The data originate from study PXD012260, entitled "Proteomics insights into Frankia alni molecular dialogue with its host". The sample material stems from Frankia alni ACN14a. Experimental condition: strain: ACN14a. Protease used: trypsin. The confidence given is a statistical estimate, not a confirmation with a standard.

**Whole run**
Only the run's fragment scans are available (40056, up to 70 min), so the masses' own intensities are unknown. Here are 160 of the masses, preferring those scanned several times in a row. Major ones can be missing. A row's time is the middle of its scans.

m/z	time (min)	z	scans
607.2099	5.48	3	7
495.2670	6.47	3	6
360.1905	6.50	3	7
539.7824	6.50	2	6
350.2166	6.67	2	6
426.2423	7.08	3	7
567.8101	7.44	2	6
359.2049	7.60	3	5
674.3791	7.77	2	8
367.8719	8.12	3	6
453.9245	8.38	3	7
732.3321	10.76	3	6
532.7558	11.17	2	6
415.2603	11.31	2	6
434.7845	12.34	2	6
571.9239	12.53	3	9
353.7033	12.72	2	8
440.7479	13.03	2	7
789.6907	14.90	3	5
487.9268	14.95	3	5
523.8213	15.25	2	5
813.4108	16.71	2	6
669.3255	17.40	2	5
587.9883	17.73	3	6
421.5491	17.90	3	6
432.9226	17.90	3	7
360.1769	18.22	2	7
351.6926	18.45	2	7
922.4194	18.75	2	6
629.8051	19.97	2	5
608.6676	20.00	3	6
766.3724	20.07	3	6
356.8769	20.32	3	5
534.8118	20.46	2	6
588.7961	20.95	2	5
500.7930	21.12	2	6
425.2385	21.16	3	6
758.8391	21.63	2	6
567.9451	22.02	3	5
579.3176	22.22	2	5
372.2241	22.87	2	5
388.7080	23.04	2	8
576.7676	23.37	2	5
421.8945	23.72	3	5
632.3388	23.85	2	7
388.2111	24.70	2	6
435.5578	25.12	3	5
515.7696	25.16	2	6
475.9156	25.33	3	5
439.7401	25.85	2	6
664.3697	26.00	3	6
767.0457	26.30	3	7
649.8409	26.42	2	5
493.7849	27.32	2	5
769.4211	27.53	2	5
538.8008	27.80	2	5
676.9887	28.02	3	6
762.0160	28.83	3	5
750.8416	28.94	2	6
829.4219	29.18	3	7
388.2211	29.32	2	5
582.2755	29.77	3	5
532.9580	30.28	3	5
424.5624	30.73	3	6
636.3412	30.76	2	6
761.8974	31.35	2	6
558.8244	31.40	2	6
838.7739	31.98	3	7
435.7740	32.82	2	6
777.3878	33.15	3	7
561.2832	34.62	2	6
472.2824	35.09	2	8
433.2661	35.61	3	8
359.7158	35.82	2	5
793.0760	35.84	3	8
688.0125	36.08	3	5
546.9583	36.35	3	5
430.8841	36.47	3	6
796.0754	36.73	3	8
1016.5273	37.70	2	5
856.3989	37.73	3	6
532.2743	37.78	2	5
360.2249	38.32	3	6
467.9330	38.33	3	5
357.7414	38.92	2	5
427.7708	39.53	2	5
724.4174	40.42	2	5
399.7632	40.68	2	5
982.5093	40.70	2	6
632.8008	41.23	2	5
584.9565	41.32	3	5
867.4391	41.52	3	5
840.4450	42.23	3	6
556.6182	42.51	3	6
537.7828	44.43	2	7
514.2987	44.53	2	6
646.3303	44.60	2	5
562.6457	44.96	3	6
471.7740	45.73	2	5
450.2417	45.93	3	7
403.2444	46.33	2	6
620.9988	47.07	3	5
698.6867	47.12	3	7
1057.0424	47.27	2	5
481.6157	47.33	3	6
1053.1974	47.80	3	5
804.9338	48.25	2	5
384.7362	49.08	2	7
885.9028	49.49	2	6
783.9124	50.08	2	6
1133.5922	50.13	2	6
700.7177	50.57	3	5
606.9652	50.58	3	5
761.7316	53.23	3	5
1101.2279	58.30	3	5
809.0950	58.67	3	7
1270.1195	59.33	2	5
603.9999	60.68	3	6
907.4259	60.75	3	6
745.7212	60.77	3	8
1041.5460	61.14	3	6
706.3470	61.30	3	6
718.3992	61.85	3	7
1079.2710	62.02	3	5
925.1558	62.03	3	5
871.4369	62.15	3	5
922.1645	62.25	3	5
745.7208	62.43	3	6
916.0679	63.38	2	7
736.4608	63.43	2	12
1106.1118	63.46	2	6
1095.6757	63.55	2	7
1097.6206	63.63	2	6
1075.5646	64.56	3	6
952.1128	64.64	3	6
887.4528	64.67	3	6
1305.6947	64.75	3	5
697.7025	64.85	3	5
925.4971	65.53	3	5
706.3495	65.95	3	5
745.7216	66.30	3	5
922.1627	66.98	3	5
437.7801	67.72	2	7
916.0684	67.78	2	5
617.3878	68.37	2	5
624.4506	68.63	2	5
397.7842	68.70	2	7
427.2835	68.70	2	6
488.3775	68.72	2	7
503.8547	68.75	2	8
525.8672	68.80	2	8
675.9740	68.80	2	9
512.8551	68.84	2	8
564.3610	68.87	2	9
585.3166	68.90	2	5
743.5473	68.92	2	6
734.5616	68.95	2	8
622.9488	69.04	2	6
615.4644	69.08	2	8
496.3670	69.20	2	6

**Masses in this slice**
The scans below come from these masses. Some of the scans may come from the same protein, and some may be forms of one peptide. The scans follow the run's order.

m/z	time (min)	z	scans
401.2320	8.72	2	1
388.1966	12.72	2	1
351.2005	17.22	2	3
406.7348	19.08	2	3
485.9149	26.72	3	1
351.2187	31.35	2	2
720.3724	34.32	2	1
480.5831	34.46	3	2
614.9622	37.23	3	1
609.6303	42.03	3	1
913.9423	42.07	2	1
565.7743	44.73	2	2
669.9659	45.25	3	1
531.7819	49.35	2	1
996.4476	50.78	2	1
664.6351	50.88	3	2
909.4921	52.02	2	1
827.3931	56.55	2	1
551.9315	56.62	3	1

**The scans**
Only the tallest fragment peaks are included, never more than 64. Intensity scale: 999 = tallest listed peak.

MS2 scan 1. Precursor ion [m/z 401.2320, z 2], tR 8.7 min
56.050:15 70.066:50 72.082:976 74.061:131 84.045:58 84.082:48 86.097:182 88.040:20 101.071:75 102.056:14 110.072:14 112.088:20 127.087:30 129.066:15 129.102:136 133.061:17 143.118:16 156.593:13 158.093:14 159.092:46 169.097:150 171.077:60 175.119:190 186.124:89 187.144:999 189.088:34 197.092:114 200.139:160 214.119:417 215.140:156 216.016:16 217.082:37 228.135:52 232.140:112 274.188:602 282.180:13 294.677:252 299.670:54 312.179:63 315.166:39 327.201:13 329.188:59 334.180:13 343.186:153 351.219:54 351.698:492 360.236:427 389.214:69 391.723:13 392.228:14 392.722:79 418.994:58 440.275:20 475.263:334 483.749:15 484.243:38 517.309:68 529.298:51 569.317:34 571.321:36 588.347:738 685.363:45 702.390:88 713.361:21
Possible sequences:
1. VNLDKGR (0.99)
Annotated peaks:
175.119 → y1
232.140 → y2
360.236 → y3
475.263 → y4
588.347 → y5
294.677 → y5²⁺
702.390 → y6
351.698 → y6²⁺
214.119 → b2
327.201 → b3
158.093 → y1-NH3
571.321 → y5-NH3
685.363 → y6-NH3
343.186 → y6-NH3²⁺
197.092 → b2-NH3
186.124 → a2
392.228 → p-H2O²⁺
392.722 → p-NH3²⁺
200.139 → int. NL-CO
228.135 → int. NL
72.082 → imm V
84.082 → imm K-NH3
86.097 → imm L/I
88.040 → imm D
112.088 → imm R-NH3

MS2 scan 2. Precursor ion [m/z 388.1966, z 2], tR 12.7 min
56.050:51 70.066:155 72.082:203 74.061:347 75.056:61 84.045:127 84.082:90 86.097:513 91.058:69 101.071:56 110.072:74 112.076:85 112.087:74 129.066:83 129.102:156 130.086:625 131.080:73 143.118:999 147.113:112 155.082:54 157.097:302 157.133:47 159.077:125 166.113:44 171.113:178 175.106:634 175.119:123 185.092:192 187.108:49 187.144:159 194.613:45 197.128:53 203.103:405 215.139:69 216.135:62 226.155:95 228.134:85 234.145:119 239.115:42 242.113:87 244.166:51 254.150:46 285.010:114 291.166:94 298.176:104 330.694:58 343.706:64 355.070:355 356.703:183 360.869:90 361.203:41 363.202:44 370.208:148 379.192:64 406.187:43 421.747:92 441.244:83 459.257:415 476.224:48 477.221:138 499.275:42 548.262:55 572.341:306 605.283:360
Possible sequences:
1. GIGAAC(+57.02)AR (0.99)
Annotated peaks:
175.119 → y1
406.187 → y3
477.221 → y4
239.115 → y4²⁺
548.262 → y5
605.283 → y6
171.113 → b2
228.134 → b3
370.208 → b5
143.118 → a2
379.192 → p-H2O²⁺
86.097 → imm L/I
112.087 → imm R-NH3

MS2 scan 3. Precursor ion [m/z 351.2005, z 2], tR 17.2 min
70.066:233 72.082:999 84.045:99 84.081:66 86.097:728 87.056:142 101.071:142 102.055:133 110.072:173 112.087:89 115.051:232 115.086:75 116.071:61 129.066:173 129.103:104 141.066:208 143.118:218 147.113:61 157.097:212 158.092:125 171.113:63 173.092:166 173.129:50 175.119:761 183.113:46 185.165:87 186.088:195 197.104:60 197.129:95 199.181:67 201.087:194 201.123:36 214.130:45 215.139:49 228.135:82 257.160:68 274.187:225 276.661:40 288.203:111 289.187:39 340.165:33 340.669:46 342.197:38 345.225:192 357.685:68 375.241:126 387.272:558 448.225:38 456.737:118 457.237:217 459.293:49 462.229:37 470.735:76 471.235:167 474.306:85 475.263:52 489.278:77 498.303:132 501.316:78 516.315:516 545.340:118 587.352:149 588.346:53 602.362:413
Possible sequences:
1. GGAELVR (0.99)
Annotated peaks:
175.119 → y1
274.187 → y2
387.272 → y3
516.315 → y4
587.352 → y5
115.051 → b2
186.088 → b3
257.160 → y2-NH3
498.303 → y4-H2O
87.056 → a2
158.092 → a3
342.197 → p-H2O²⁺
101.071 → int. GA-CO
129.066 → int. GA
173.092 → int. AE-CO
201.087 → int. AE
72.082 → imm V
84.045 → imm E-H2O
86.097 → imm L/I
102.055 → imm E
112.087 → imm R-NH3

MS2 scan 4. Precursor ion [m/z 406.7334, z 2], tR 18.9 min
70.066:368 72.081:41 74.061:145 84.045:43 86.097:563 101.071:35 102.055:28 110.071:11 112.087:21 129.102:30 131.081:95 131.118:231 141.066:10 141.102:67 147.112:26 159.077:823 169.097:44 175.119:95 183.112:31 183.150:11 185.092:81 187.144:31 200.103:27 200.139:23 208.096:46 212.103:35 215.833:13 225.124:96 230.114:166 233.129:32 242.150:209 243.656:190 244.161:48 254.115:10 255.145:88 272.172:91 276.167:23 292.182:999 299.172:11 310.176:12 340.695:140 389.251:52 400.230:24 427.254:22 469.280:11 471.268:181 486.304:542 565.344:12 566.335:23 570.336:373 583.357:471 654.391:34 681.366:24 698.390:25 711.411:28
Possible sequences:
1. TGAPPLTR (0.99)
Annotated peaks:
175.119 → y1
276.167 → y2
389.251 → y3
486.304 → y4
243.656 → y4²⁺
583.357 → y5
292.182 → y5²⁺
654.391 → y6
711.411 → y7
159.077 → b2
230.114 → b3
469.280 → y4-NH3
565.344 → y5-H2O
566.335 → y5-NH3
141.066 → b2-H2O
212.103 → b3-H2O
74.061 → a1
131.081 → a2
141.102 → int. AP-CO
169.097 → int. AP
70.066 → imm P
86.097 → imm L/I
112.087 → imm R-NH3
Likely interfering peptide: LQVAQPR, charge 2, m/z 406.24; its peaks: b2 242.150, y2 272.172, y3 400.230, y4 471.268, y5 570.336, y6 698.390

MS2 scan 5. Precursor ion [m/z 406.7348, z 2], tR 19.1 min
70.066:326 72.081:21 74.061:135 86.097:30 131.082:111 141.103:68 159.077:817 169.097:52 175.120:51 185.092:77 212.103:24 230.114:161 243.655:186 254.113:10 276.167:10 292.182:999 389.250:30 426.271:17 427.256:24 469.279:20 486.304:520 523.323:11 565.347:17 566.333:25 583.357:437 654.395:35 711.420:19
Same precursor as scan 4 and at about the same time. The peaks in common include scan 4's y2, y3, y4, y4²⁺, y5, y5²⁺, y6 and y7.
Possible sequences:
1. TGAPPLTR (0.99)
Annotated peaks:
175.120 → y1
276.167 → y2
389.250 → y3
486.304 → y4
243.655 → y4²⁺
583.357 → y5
292.182 → y5²⁺
654.395 → y6
711.420 → y7
159.077 → b2
230.114 → b3
469.279 → y4-NH3
565.347 → y5-H2O
566.333 → y5-NH3
212.103 → b3-H2O
74.061 → a1
131.082 → a2
141.103 → int. AP-CO
169.097 → int. AP
70.066 → imm P
86.097 → imm L/I

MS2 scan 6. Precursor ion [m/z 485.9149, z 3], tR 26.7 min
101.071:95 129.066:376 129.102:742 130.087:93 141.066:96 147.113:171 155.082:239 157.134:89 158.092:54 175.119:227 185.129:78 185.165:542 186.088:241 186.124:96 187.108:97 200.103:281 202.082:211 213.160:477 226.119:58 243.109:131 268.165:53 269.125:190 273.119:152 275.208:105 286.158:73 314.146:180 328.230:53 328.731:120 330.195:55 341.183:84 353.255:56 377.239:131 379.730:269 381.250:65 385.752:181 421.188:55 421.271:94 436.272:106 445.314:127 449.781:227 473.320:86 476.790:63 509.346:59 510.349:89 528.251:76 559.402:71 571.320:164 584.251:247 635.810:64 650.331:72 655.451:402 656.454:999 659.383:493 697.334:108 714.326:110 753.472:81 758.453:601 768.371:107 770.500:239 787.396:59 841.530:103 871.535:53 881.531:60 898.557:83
Possible sequences:
1. GKDVDKVWFM(+15.99)SK (0.90)
Annotated peaks:
147.113 → y1
528.251 → y4
714.326 → y5
635.810 → y10²⁺
186.124 → b2
129.102 → y1-H2O
130.087 → y1-NH3
650.331 → y5-CH4SO

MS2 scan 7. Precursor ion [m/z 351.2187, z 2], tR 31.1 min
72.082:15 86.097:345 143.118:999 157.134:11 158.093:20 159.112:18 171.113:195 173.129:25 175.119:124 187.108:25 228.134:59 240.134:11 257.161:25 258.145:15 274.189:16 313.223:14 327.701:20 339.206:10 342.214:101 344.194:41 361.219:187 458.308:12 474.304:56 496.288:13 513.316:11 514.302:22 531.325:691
Possible sequences:
1. GLGISVR (0.99)
Annotated peaks:
175.119 → y1
274.189 → y2
361.219 → y3
474.304 → y4
531.325 → y5
171.113 → b2
228.134 → b3
158.093 → y1-NH3
257.161 → y2-NH3
344.194 → y3-NH3
513.316 → y5-H2O
514.302 → y5-NH3
143.118 → a2
342.214 → p-H2O²⁺
159.112 → int. SV-CO
187.108 → int. SV
240.134 → int. GIS-H2O
258.145 → int. GIS
72.082 → imm V
86.097 → imm L/I

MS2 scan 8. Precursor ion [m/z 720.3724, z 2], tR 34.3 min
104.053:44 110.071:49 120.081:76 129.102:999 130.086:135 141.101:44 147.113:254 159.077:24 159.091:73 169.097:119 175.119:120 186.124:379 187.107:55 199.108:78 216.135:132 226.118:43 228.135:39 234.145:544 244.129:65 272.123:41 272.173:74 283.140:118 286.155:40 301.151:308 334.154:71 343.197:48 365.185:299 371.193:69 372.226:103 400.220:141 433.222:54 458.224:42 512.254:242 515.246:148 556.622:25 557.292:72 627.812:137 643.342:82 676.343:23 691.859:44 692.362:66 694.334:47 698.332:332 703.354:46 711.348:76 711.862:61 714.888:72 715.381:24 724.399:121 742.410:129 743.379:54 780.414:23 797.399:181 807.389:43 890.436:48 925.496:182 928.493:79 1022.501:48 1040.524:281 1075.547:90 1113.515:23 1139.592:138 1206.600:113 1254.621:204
Against scan 6, the neutral mass is about 15.99 Da lighter. The peaks in common include scan 6's b2 and y1. Shifted by that mass, divided by the ion's charge: scan 6's y4 to 512.254, y5 to 698.332, y10²⁺ to 627.812.
Possible sequences:
1. GKDVDKVWFMSK (0.99)
Annotated peaks:
147.113 → y1
234.145 → y2
365.185 → y3
512.254 → y4
698.332 → y5
797.399 → y6
925.496 → y7
1040.524 → y8
1139.592 → y9
1254.621 → y10
627.812 → y10²⁺
691.859 → y11²⁺
186.124 → b2
301.151 → b3
400.220 → b4
515.246 → b5
643.342 → b6
742.410 → b7
928.493 → b8
1206.600 → b10
129.102 → y1-H2O
130.086 → y1-NH3
216.135 → y2-H2O
169.097 → b2-NH3
283.140 → b3-H2O
724.399 → b7-H2O
372.226 → a4
711.862 → p-NH3²⁺
244.129 → int. KD
286.155 → int. VW
334.154 → int. WF
343.197 → int. KDV
433.222 → int. VWF
458.224 → int. KDVD
104.053 → imm M
120.081 → imm F
159.091 → imm W
692.362 → y11²⁺ isotope

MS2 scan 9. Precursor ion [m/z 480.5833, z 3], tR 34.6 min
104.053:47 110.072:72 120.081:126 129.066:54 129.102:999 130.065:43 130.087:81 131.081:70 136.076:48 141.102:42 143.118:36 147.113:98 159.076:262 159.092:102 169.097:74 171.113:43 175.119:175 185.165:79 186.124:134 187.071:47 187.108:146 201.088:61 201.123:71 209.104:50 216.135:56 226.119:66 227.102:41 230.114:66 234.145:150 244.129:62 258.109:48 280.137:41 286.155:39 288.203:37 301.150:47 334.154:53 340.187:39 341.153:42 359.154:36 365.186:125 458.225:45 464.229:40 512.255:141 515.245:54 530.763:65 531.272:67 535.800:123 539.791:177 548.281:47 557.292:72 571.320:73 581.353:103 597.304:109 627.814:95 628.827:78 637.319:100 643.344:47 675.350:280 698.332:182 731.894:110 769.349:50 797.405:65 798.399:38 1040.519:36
Same neutral mass as scan 8, at another charge and at about the same time. The peaks in common include scan 8's y1, y2, y3, y4, y5, y6, y8 and y10²⁺.
Possible sequences:
1. GKDVDKVWFMSK (0.99)
Annotated peaks:
147.113 → y1
234.145 → y2
365.186 → y3
512.255 → y4
698.332 → y5
797.405 → y6
1040.519 → y8
627.814 → y10²⁺
186.124 → b2
301.150 → b3
515.245 → b5
643.344 → b6
129.102 → y1-H2O
130.087 → y1-NH3
216.135 → y2-H2O
341.153 → y5-NH3²⁺
169.097 → b2-NH3
458.225 → int. KDVD
104.053 → imm M
120.081 → imm F
159.092 → imm W

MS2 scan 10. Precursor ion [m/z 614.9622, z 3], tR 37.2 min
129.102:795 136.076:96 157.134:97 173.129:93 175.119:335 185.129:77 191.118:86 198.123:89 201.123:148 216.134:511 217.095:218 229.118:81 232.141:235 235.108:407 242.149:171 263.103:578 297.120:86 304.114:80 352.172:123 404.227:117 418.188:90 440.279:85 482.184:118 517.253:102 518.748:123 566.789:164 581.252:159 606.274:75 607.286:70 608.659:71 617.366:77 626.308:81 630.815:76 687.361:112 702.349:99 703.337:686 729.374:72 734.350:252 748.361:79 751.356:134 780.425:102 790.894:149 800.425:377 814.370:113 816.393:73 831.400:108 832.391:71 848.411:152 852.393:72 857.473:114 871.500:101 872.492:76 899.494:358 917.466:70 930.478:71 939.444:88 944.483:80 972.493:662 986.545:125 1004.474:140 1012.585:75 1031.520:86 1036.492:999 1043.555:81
Possible sequences:
1. FDLSESKPSTGLVM(+15.99)C(+57.02)R (0.99)
Annotated peaks:
175.119 → y1
482.184 → y3
581.252 → y4
751.356 → y6
939.444 → y8
1036.492 → y9
518.748 → y9²⁺
626.308 → y11²⁺
734.350 → y13²⁺
790.894 → y14²⁺
848.411 → y15²⁺
263.103 → b2
517.253 → y4-CH4SO
687.361 → y6-CH4SO
418.188 → y7-NH3²⁺
972.493 → y9-CH4SO
702.349 → y13-CH4SO²⁺
235.108 → a2
304.114 → int. SES

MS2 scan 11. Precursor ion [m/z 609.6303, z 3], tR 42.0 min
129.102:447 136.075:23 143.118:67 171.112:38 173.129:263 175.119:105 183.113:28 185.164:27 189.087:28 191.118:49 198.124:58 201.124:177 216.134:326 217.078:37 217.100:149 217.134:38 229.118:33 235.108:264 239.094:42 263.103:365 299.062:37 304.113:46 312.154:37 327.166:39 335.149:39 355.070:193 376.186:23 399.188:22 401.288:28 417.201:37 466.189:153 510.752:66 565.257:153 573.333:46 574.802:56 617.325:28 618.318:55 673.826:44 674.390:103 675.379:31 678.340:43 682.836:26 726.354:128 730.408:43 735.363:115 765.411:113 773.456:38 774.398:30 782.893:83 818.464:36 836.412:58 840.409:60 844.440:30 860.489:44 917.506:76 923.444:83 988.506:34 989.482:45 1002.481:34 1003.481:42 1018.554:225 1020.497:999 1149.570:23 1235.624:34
Compared with scan 10, the neutral mass is about 16.00 Da lighter. The peaks in common include scan 10's b2 and y1. Shifted by that mass: scan 10's y3 to 466.189, y4 to 565.257, y6 to 735.363, y8 to 923.444, y9 to 1020.497.
Possible sequences:
1. FDLSESKPSTGLVMC(+57.02)R (0.99)
Annotated peaks:
175.119 → y1
335.149 → y2
466.189 → y3
565.257 → y4
678.340 → y5
735.363 → y6
836.412 → y7
923.444 → y8
1020.497 → y9
510.752 → y9²⁺
574.802 → y10²⁺
1235.624 → y11
618.318 → y11²⁺
682.836 → y12²⁺
726.354 → y13²⁺
782.893 → y14²⁺
840.409 → y15²⁺
263.103 → b2
376.186 → b3
1002.481 → y9-H2O
673.826 → y12-H2O²⁺
235.108 → a2
143.118 → int. GL-CO
171.112 → int. GL
173.129 → int. LS-CO
183.113 → int. LS-H2O
189.087 → int. ST
198.124 → int. SK-H2O
201.124 → int. LS
216.134 → int. SK
229.118 → int. DL
304.113 → int. SES
417.201 → int. LSES
1003.481 → y9-H2O isotope

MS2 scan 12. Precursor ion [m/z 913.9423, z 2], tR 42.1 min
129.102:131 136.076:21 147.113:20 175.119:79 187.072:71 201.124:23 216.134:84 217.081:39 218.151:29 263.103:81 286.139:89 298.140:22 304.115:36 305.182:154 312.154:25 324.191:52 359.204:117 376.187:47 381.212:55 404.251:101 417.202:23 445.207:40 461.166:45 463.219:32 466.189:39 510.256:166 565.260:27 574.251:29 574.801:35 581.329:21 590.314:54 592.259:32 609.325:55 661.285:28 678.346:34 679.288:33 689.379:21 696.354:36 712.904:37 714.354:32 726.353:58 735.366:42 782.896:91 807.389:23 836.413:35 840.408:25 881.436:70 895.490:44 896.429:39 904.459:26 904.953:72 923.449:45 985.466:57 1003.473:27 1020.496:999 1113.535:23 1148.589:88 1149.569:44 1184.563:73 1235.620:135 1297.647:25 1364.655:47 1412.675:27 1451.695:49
The same neutral mass as scan 11, in a different charge state and at about the same time. The peaks in common include that scan's y7, y8, y9, y10²⁺, y11, y13²⁺, y14²⁺ and y15²⁺.
Possible sequences:
1. FDLSESKPSTGLVMC(+57.02)R (0.99)
Annotated peaks:
175.119 → y1
466.189 → y3
565.260 → y4
678.346 → y5
735.366 → y6
836.413 → y7
923.449 → y8
1020.496 → y9
1148.589 → y10
574.801 → y10²⁺
1235.620 → y11
1364.655 → y12
1451.695 → y13
726.353 → y13²⁺
782.896 → y14²⁺
840.408 → y15²⁺
263.103 → b2
376.187 → b3
463.219 → b4
592.259 → b5
679.288 → b6
807.389 → b7
1003.473 → y9-NH3
445.207 → b4-H2O
574.251 → b5-H2O
661.285 → b6-H2O
201.124 → int. LS
216.134 → int. SK
217.081 → int. SE
286.139 → int. PST
304.115 → int. SES

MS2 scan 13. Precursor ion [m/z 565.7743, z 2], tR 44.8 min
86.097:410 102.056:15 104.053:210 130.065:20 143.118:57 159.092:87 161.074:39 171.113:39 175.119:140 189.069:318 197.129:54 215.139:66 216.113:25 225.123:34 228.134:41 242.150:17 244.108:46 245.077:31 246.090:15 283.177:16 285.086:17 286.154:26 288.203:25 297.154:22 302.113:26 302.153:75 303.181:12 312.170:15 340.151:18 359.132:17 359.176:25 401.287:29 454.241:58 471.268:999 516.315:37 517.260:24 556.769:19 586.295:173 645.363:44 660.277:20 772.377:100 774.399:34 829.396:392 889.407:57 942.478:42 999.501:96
Possible sequences:
1. MGLGWDPAQR (0.99)
Annotated peaks:
175.119 → y1
303.181 → y2
471.268 → y4
586.295 → y5
772.377 → y6
829.396 → y7
942.478 → y8
999.501 → y9
189.069 → b2
302.153 → b3
359.176 → b4
660.277 → b6
286.154 → y2-NH3
454.241 → y4-NH3
161.074 → a2
556.769 → p-H2O²⁺
143.118 → int. GL-CO
171.113 → int. GL
216.113 → int. GW-CO
228.134 → int. GLG
244.108 → int. GW
297.154 → int. PAQ
302.113 → int. WD
359.132 → int. GWD
86.097 → imm L/I
104.053 → imm M
159.092 → imm W

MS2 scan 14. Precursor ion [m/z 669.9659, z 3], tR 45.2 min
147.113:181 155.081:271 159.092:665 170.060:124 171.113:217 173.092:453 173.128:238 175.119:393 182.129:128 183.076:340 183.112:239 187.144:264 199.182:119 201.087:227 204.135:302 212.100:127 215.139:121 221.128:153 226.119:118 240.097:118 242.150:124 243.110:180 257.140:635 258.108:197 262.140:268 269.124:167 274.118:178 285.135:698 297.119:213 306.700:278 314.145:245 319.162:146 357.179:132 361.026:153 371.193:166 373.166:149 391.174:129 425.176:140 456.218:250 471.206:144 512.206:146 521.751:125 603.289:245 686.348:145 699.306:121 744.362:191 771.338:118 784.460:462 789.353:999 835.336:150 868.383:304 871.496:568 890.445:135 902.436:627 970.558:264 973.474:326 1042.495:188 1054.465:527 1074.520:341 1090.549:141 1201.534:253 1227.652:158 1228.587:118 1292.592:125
Possible sequences:
1. EAGGQSWAM(+15.99)TAIGEFHDGK (0.99)
Annotated peaks:
147.113 → y1
204.135 → y2
319.162 → y3
456.218 → y4
603.289 → y5
789.353 → y7
902.436 → y8
973.474 → y9
1074.520 → y10
1292.592 → y12
201.087 → b2
258.108 → b3
771.338 → y7-H2O
183.076 → b2-H2O
240.097 → b3-H2O
297.119 → b4-H2O
425.176 → b5-H2O
512.206 → b6-H2O
1201.534 → b12-H2O
173.092 → a2
243.110 → int. GGQ
314.145 → int. AGGQ
159.092 → imm W
Likely interfering peptide: IGAEVSPGDVLVGK, charge 2, m/z 670.87; its peaks: b2 171.113, b3 242.150, b4 371.193, y8 784.460, y10 970.558, y13 1227.652

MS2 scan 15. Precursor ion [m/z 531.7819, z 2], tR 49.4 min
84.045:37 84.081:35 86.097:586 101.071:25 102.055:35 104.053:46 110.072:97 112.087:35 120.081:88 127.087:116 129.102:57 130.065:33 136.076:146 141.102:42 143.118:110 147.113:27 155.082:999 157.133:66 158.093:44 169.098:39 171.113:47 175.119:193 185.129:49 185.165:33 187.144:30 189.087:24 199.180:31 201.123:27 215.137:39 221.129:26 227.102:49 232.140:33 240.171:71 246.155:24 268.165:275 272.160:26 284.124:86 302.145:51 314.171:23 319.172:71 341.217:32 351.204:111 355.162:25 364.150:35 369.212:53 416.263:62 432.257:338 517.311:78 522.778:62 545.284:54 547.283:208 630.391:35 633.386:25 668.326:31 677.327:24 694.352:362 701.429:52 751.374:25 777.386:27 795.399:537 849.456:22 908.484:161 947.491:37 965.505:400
Possible sequences:
1. PGLTFDLSGR (0.99)
Annotated peaks:
175.119 → y1
232.140 → y2
319.172 → y3
432.257 → y4
547.283 → y5
694.352 → y6
795.399 → y7
908.484 → y8
965.505 → y9
155.082 → b2
268.165 → b3
369.212 → b4
158.093 → y1-NH3
302.145 → y3-NH3
677.327 → y6-NH3
777.386 → y7-H2O
947.491 → y9-H2O
351.204 → b4-H2O
127.087 → a2
240.171 → a3
341.217 → a4
522.778 → p-H2O²⁺
143.118 → int. GL-CO
171.113 → int. GL
187.144 → int. LT-CO
201.123 → int. LS
215.137 → int. LT
272.160 → int. GLT
364.150 → int. TFD
86.097 → imm L/I
112.087 → imm R-NH3
120.081 → imm F
Likely interfering peptide: LAEAPADPEALTGLAR, charge 3, m/z 532.29; its peaks: b2 185.129, y2 246.155, b3 314.171, y4 416.263, y5 517.311, y6 630.391, b7 668.326, y7 701.429

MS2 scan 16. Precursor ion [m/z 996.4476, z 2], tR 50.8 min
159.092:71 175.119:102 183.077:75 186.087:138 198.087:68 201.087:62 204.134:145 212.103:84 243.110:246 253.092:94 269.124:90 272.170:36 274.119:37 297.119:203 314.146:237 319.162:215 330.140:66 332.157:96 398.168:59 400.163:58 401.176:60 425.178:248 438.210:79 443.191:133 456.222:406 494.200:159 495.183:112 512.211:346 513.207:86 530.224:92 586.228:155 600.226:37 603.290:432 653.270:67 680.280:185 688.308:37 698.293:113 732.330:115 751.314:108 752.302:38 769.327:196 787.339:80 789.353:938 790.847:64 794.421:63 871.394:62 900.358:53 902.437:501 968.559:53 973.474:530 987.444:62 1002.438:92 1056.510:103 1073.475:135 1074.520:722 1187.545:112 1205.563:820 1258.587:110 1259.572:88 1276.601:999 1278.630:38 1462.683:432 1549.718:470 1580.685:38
Relative to scan 14, this peptide measures about 16.00 Da lighter. Shared peaks include scan 14's y2, y3, y4, y5, y7, y8, y9 and y10. Shifted by that mass: that scan's y12 to 1276.601.
Possible sequences:
1. EAGGQSWAMTAIGEFHDGK (0.99)
Annotated peaks:
204.134 → y2
319.162 → y3
456.222 → y4
603.290 → y5
732.330 → y6
789.353 → y7
902.437 → y8
973.474 → y9
1074.520 → y10
1205.563 → y11
1276.601 → y12
1462.683 → y13
1549.718 → y14
201.087 → b2
443.191 → b5
530.224 → b6
787.339 → b8
438.210 → y4-H2O
1056.510 → y10-H2O
1187.545 → y11-H2O
1258.587 → y12-H2O
1259.572 → y12-NH3
183.077 → b2-H2O
297.119 → b4-H2O
425.178 → b5-H2O
512.211 → b6-H2O
698.293 → b7-H2O
769.327 → b8-H2O
900.358 → b9-H2O
987.444 → p-H2O²⁺
186.087 → int. GQ
243.110 → int. GGQ
253.092 → int. HD
274.119 → int. SW
314.146 → int. AGGQ
330.140 → int. GGQS
400.163 → int. FHD
159.092 → imm W

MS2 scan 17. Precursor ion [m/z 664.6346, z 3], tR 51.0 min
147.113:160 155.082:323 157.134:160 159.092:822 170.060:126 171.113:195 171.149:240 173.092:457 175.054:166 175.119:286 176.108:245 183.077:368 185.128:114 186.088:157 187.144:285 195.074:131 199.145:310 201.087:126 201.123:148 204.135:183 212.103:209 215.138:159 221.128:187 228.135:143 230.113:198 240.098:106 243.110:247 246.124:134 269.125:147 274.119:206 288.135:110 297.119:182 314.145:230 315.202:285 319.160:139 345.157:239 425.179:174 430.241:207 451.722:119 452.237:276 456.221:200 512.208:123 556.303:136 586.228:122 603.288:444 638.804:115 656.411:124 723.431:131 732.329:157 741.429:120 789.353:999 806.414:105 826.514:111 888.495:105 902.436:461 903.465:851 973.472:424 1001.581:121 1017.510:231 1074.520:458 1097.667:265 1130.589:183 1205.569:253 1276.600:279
The same neutral mass as scan 16, at another charge and at about the same time. The peaks in common include scan 16's y5, y6, y7, y8, y9, y10, y11 and y12.
Possible sequences:
1. EAGGQSWAMTAIGEFHDGK (0.99)
Annotated peaks:
147.113 → y1
204.135 → y2
319.160 → y3
456.221 → y4
603.288 → y5
732.329 → y6
789.353 → y7
902.436 → y8
451.722 → y8²⁺
973.472 → y9
1074.520 → y10
1205.569 → y11
1276.600 → y12
638.804 → y12²⁺
201.087 → b2
183.077 → b2-H2O
240.098 → b3-H2O
297.119 → b4-H2O
425.179 → b5-H2O
512.208 → b6-H2O
173.092 → a2
230.113 → a3
157.134 → int. AI-CO
171.113 → int. IG
185.128 → int. AI
186.088 → int. GQ
243.110 → int. GGQ
246.124 → int. SW-CO
274.119 → int. SW
314.145 → int. AGGQ
345.157 → int. SWA
159.092 → imm W

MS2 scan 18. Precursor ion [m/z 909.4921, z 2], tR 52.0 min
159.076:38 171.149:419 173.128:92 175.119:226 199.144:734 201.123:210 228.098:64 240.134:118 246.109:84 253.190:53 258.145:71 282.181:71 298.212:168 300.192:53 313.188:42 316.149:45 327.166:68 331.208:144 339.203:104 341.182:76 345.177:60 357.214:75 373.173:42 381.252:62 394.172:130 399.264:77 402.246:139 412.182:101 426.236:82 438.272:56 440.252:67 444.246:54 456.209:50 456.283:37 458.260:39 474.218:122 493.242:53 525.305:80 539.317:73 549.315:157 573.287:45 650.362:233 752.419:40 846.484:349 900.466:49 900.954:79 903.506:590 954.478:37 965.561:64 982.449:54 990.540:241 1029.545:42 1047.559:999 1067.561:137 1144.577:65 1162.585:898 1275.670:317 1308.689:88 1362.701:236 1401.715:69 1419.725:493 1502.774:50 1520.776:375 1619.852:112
Possible sequences:
1. VVVTGSLDGSGPVTFAGVR (0.99)
Annotated peaks:
175.119 → y1
331.208 → y3
402.246 → y4
549.315 → y5
650.362 → y6
846.484 → y8
903.506 → y9
990.540 → y10
1047.559 → y11
1162.585 → y12
1275.670 → y13
1362.701 → y14
1419.725 → y15
1520.776 → y16
1619.852 → y17
199.144 → b2
298.212 → b3
399.264 → b4
456.283 → b5
1029.545 → y11-H2O
1144.577 → y12-H2O
573.287 → y12-NH3²⁺
1401.715 → y15-H2O
1502.774 → y16-H2O
381.252 → b4-H2O
438.272 → b5-H2O
525.305 → b6-H2O
171.149 → a2
159.076 → int. TG
173.128 → int. VT-CO
201.123 → int. VT
228.098 → int. TGS-H2O
240.134 → int. VTG-H2O
246.109 → int. TGS
258.145 → int. VTG
282.181 → int. VVT-H2O
300.192 → int. VVT
316.149 → int. SLD
341.182 → int. SGPV
345.177 → int. VTGS
357.214 → int. VVTG
373.173 → int. GSLD

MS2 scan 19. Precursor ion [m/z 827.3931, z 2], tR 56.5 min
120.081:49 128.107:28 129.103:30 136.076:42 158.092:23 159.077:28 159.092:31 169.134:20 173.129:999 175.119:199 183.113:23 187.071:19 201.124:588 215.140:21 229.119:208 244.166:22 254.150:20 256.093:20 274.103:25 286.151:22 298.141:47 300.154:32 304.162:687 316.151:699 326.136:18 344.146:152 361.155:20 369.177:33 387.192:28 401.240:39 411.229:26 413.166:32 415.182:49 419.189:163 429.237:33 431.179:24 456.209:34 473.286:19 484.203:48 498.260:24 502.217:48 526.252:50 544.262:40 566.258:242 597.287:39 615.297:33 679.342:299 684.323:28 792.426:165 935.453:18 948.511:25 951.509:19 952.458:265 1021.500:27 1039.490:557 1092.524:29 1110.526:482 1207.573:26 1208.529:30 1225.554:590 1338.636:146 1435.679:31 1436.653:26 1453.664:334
Possible sequences:
1. SIDLDASC(+57.02)ILFDER (0.99)
Annotated peaks:
175.119 → y1
304.162 → y2
419.189 → y3
566.258 → y4
679.342 → y5
792.426 → y6
952.458 → y7
1039.490 → y8
1110.526 → y9
1225.554 → y10
1338.636 → y11
1453.664 → y12
201.124 → b2
316.151 → b3
429.237 → b4
544.262 → b5
615.297 → b6
158.092 → y1-NH3
286.151 → y2-H2O
1092.524 → y9-H2O
1208.529 → y10-NH3
183.113 → b2-H2O
298.141 → b3-H2O
526.252 → b5-H2O
597.287 → b6-H2O
684.323 → b7-H2O
173.129 → a2
401.240 → a4
159.077 → int. AS
187.071 → int. DA
229.119 → int. ID
256.093 → int. DAS-H2O
274.103 → int. DAS
300.154 → int. LDA
344.146 → int. DLD
361.155 → int. SC(+57.02)I
415.182 → int. DLDA
120.081 → imm F

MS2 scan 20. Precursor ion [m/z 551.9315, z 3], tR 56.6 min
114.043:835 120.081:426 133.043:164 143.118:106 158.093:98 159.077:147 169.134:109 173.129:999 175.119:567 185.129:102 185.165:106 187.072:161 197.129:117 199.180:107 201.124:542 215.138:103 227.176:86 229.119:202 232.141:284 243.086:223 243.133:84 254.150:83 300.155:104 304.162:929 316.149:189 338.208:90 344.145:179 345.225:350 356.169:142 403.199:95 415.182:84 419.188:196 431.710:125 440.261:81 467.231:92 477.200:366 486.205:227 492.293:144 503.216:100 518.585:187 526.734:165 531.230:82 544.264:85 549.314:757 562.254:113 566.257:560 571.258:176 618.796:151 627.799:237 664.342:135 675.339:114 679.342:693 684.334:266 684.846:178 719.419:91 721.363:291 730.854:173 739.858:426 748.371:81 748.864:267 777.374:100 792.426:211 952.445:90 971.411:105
Same neutral mass as scan 19, in a different charge state and at about the same time. The peaks in common include that scan's b3, b5, y1, y2, y3, y4, y5 and y6.
Possible sequences:
1. SIDLDASC(+57.02)ILFDER (0.99)
Annotated peaks:
175.119 → y1
304.162 → y2
419.188 → y3
566.257 → y4
679.342 → y5
792.426 → y6
201.124 → b2
316.149 → b3
544.264 → b5
158.093 → y1-NH3
173.129 → a2
300.155 → int. LDA
344.145 → int. DLD
415.182 → int. DLDA
120.081 → imm F
133.043 → imm C(cam)

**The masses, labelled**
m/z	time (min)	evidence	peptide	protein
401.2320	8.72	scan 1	VNLDKGR	Transport associated protein (Q0RCX6)
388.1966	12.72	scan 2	GIGAAC(+57.02)AR	Short chain dehydrogenase (Q0RL77)
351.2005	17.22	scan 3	GGAELVR	Transport associated protein (Q0RCX6)
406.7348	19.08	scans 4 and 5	TGAPPLTR	Transport associated protein (Q0RCX6)
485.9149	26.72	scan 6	GKDVDKVWFM(+15.99)SK	Transport associated protein (Q0RCX6)
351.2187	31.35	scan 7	GLGISVR	Transport associated protein (Q0RCX6)
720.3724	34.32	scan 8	GKDVDKVWFMSK	Transport associated protein (Q0RCX6)
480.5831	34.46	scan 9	GKDVDKVWFMSK	Transport associated protein (Q0RCX6)
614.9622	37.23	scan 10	FDLSESKPSTGLVM(+15.99)C(+57.02)R	Transport associated protein (Q0RCX6)
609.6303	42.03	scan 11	FDLSESKPSTGLVMC(+57.02)R	Transport associated protein (Q0RCX6)
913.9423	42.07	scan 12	FDLSESKPSTGLVMC(+57.02)R	Transport associated protein (Q0RCX6)
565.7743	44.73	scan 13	MGLGWDPAQR	Transport associated protein (Q0RCX6)
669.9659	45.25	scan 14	EAGGQSWAM(+15.99)TAIGEFHDGK	Transport associated protein (Q0RCX6)
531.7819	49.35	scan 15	PGLTFDLSGR	Short chain dehydrogenase (Q0RL77)
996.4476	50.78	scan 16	EAGGQSWAMTAIGEFHDGK	Transport associated protein (Q0RCX6)
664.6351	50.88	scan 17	EAGGQSWAMTAIGEFHDGK	Transport associated protein (Q0RCX6)
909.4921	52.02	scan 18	VVVTGSLDGSGPVTFAGVR	Transport associated protein (Q0RCX6)
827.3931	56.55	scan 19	SIDLDASC(+57.02)ILFDER	Transport associated protein (Q0RCX6)
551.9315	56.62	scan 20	SIDLDASC(+57.02)ILFDER	Transport associated protein (Q0RCX6)

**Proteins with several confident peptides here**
- Scans 1, 3, 4, 5, 6, 7, 8, 9, 10, 11, 12, 13, 14, 16, 17, 18, 19 and 20: 10 peptides of Transport associated protein (FRAAL6074, Q0RCX6). These scans cover residues 80-105, 109-115, 306-312, 326-333, 336-345, 348-373, 446-461 and 465-483 of its 496 residues.
- Scans 2 and 15: 2 peptides of Short chain dehydrogenase (FRAAL3084, Q0RL77). These scans cover residues 2-11 and 21-28 of its 263 residues.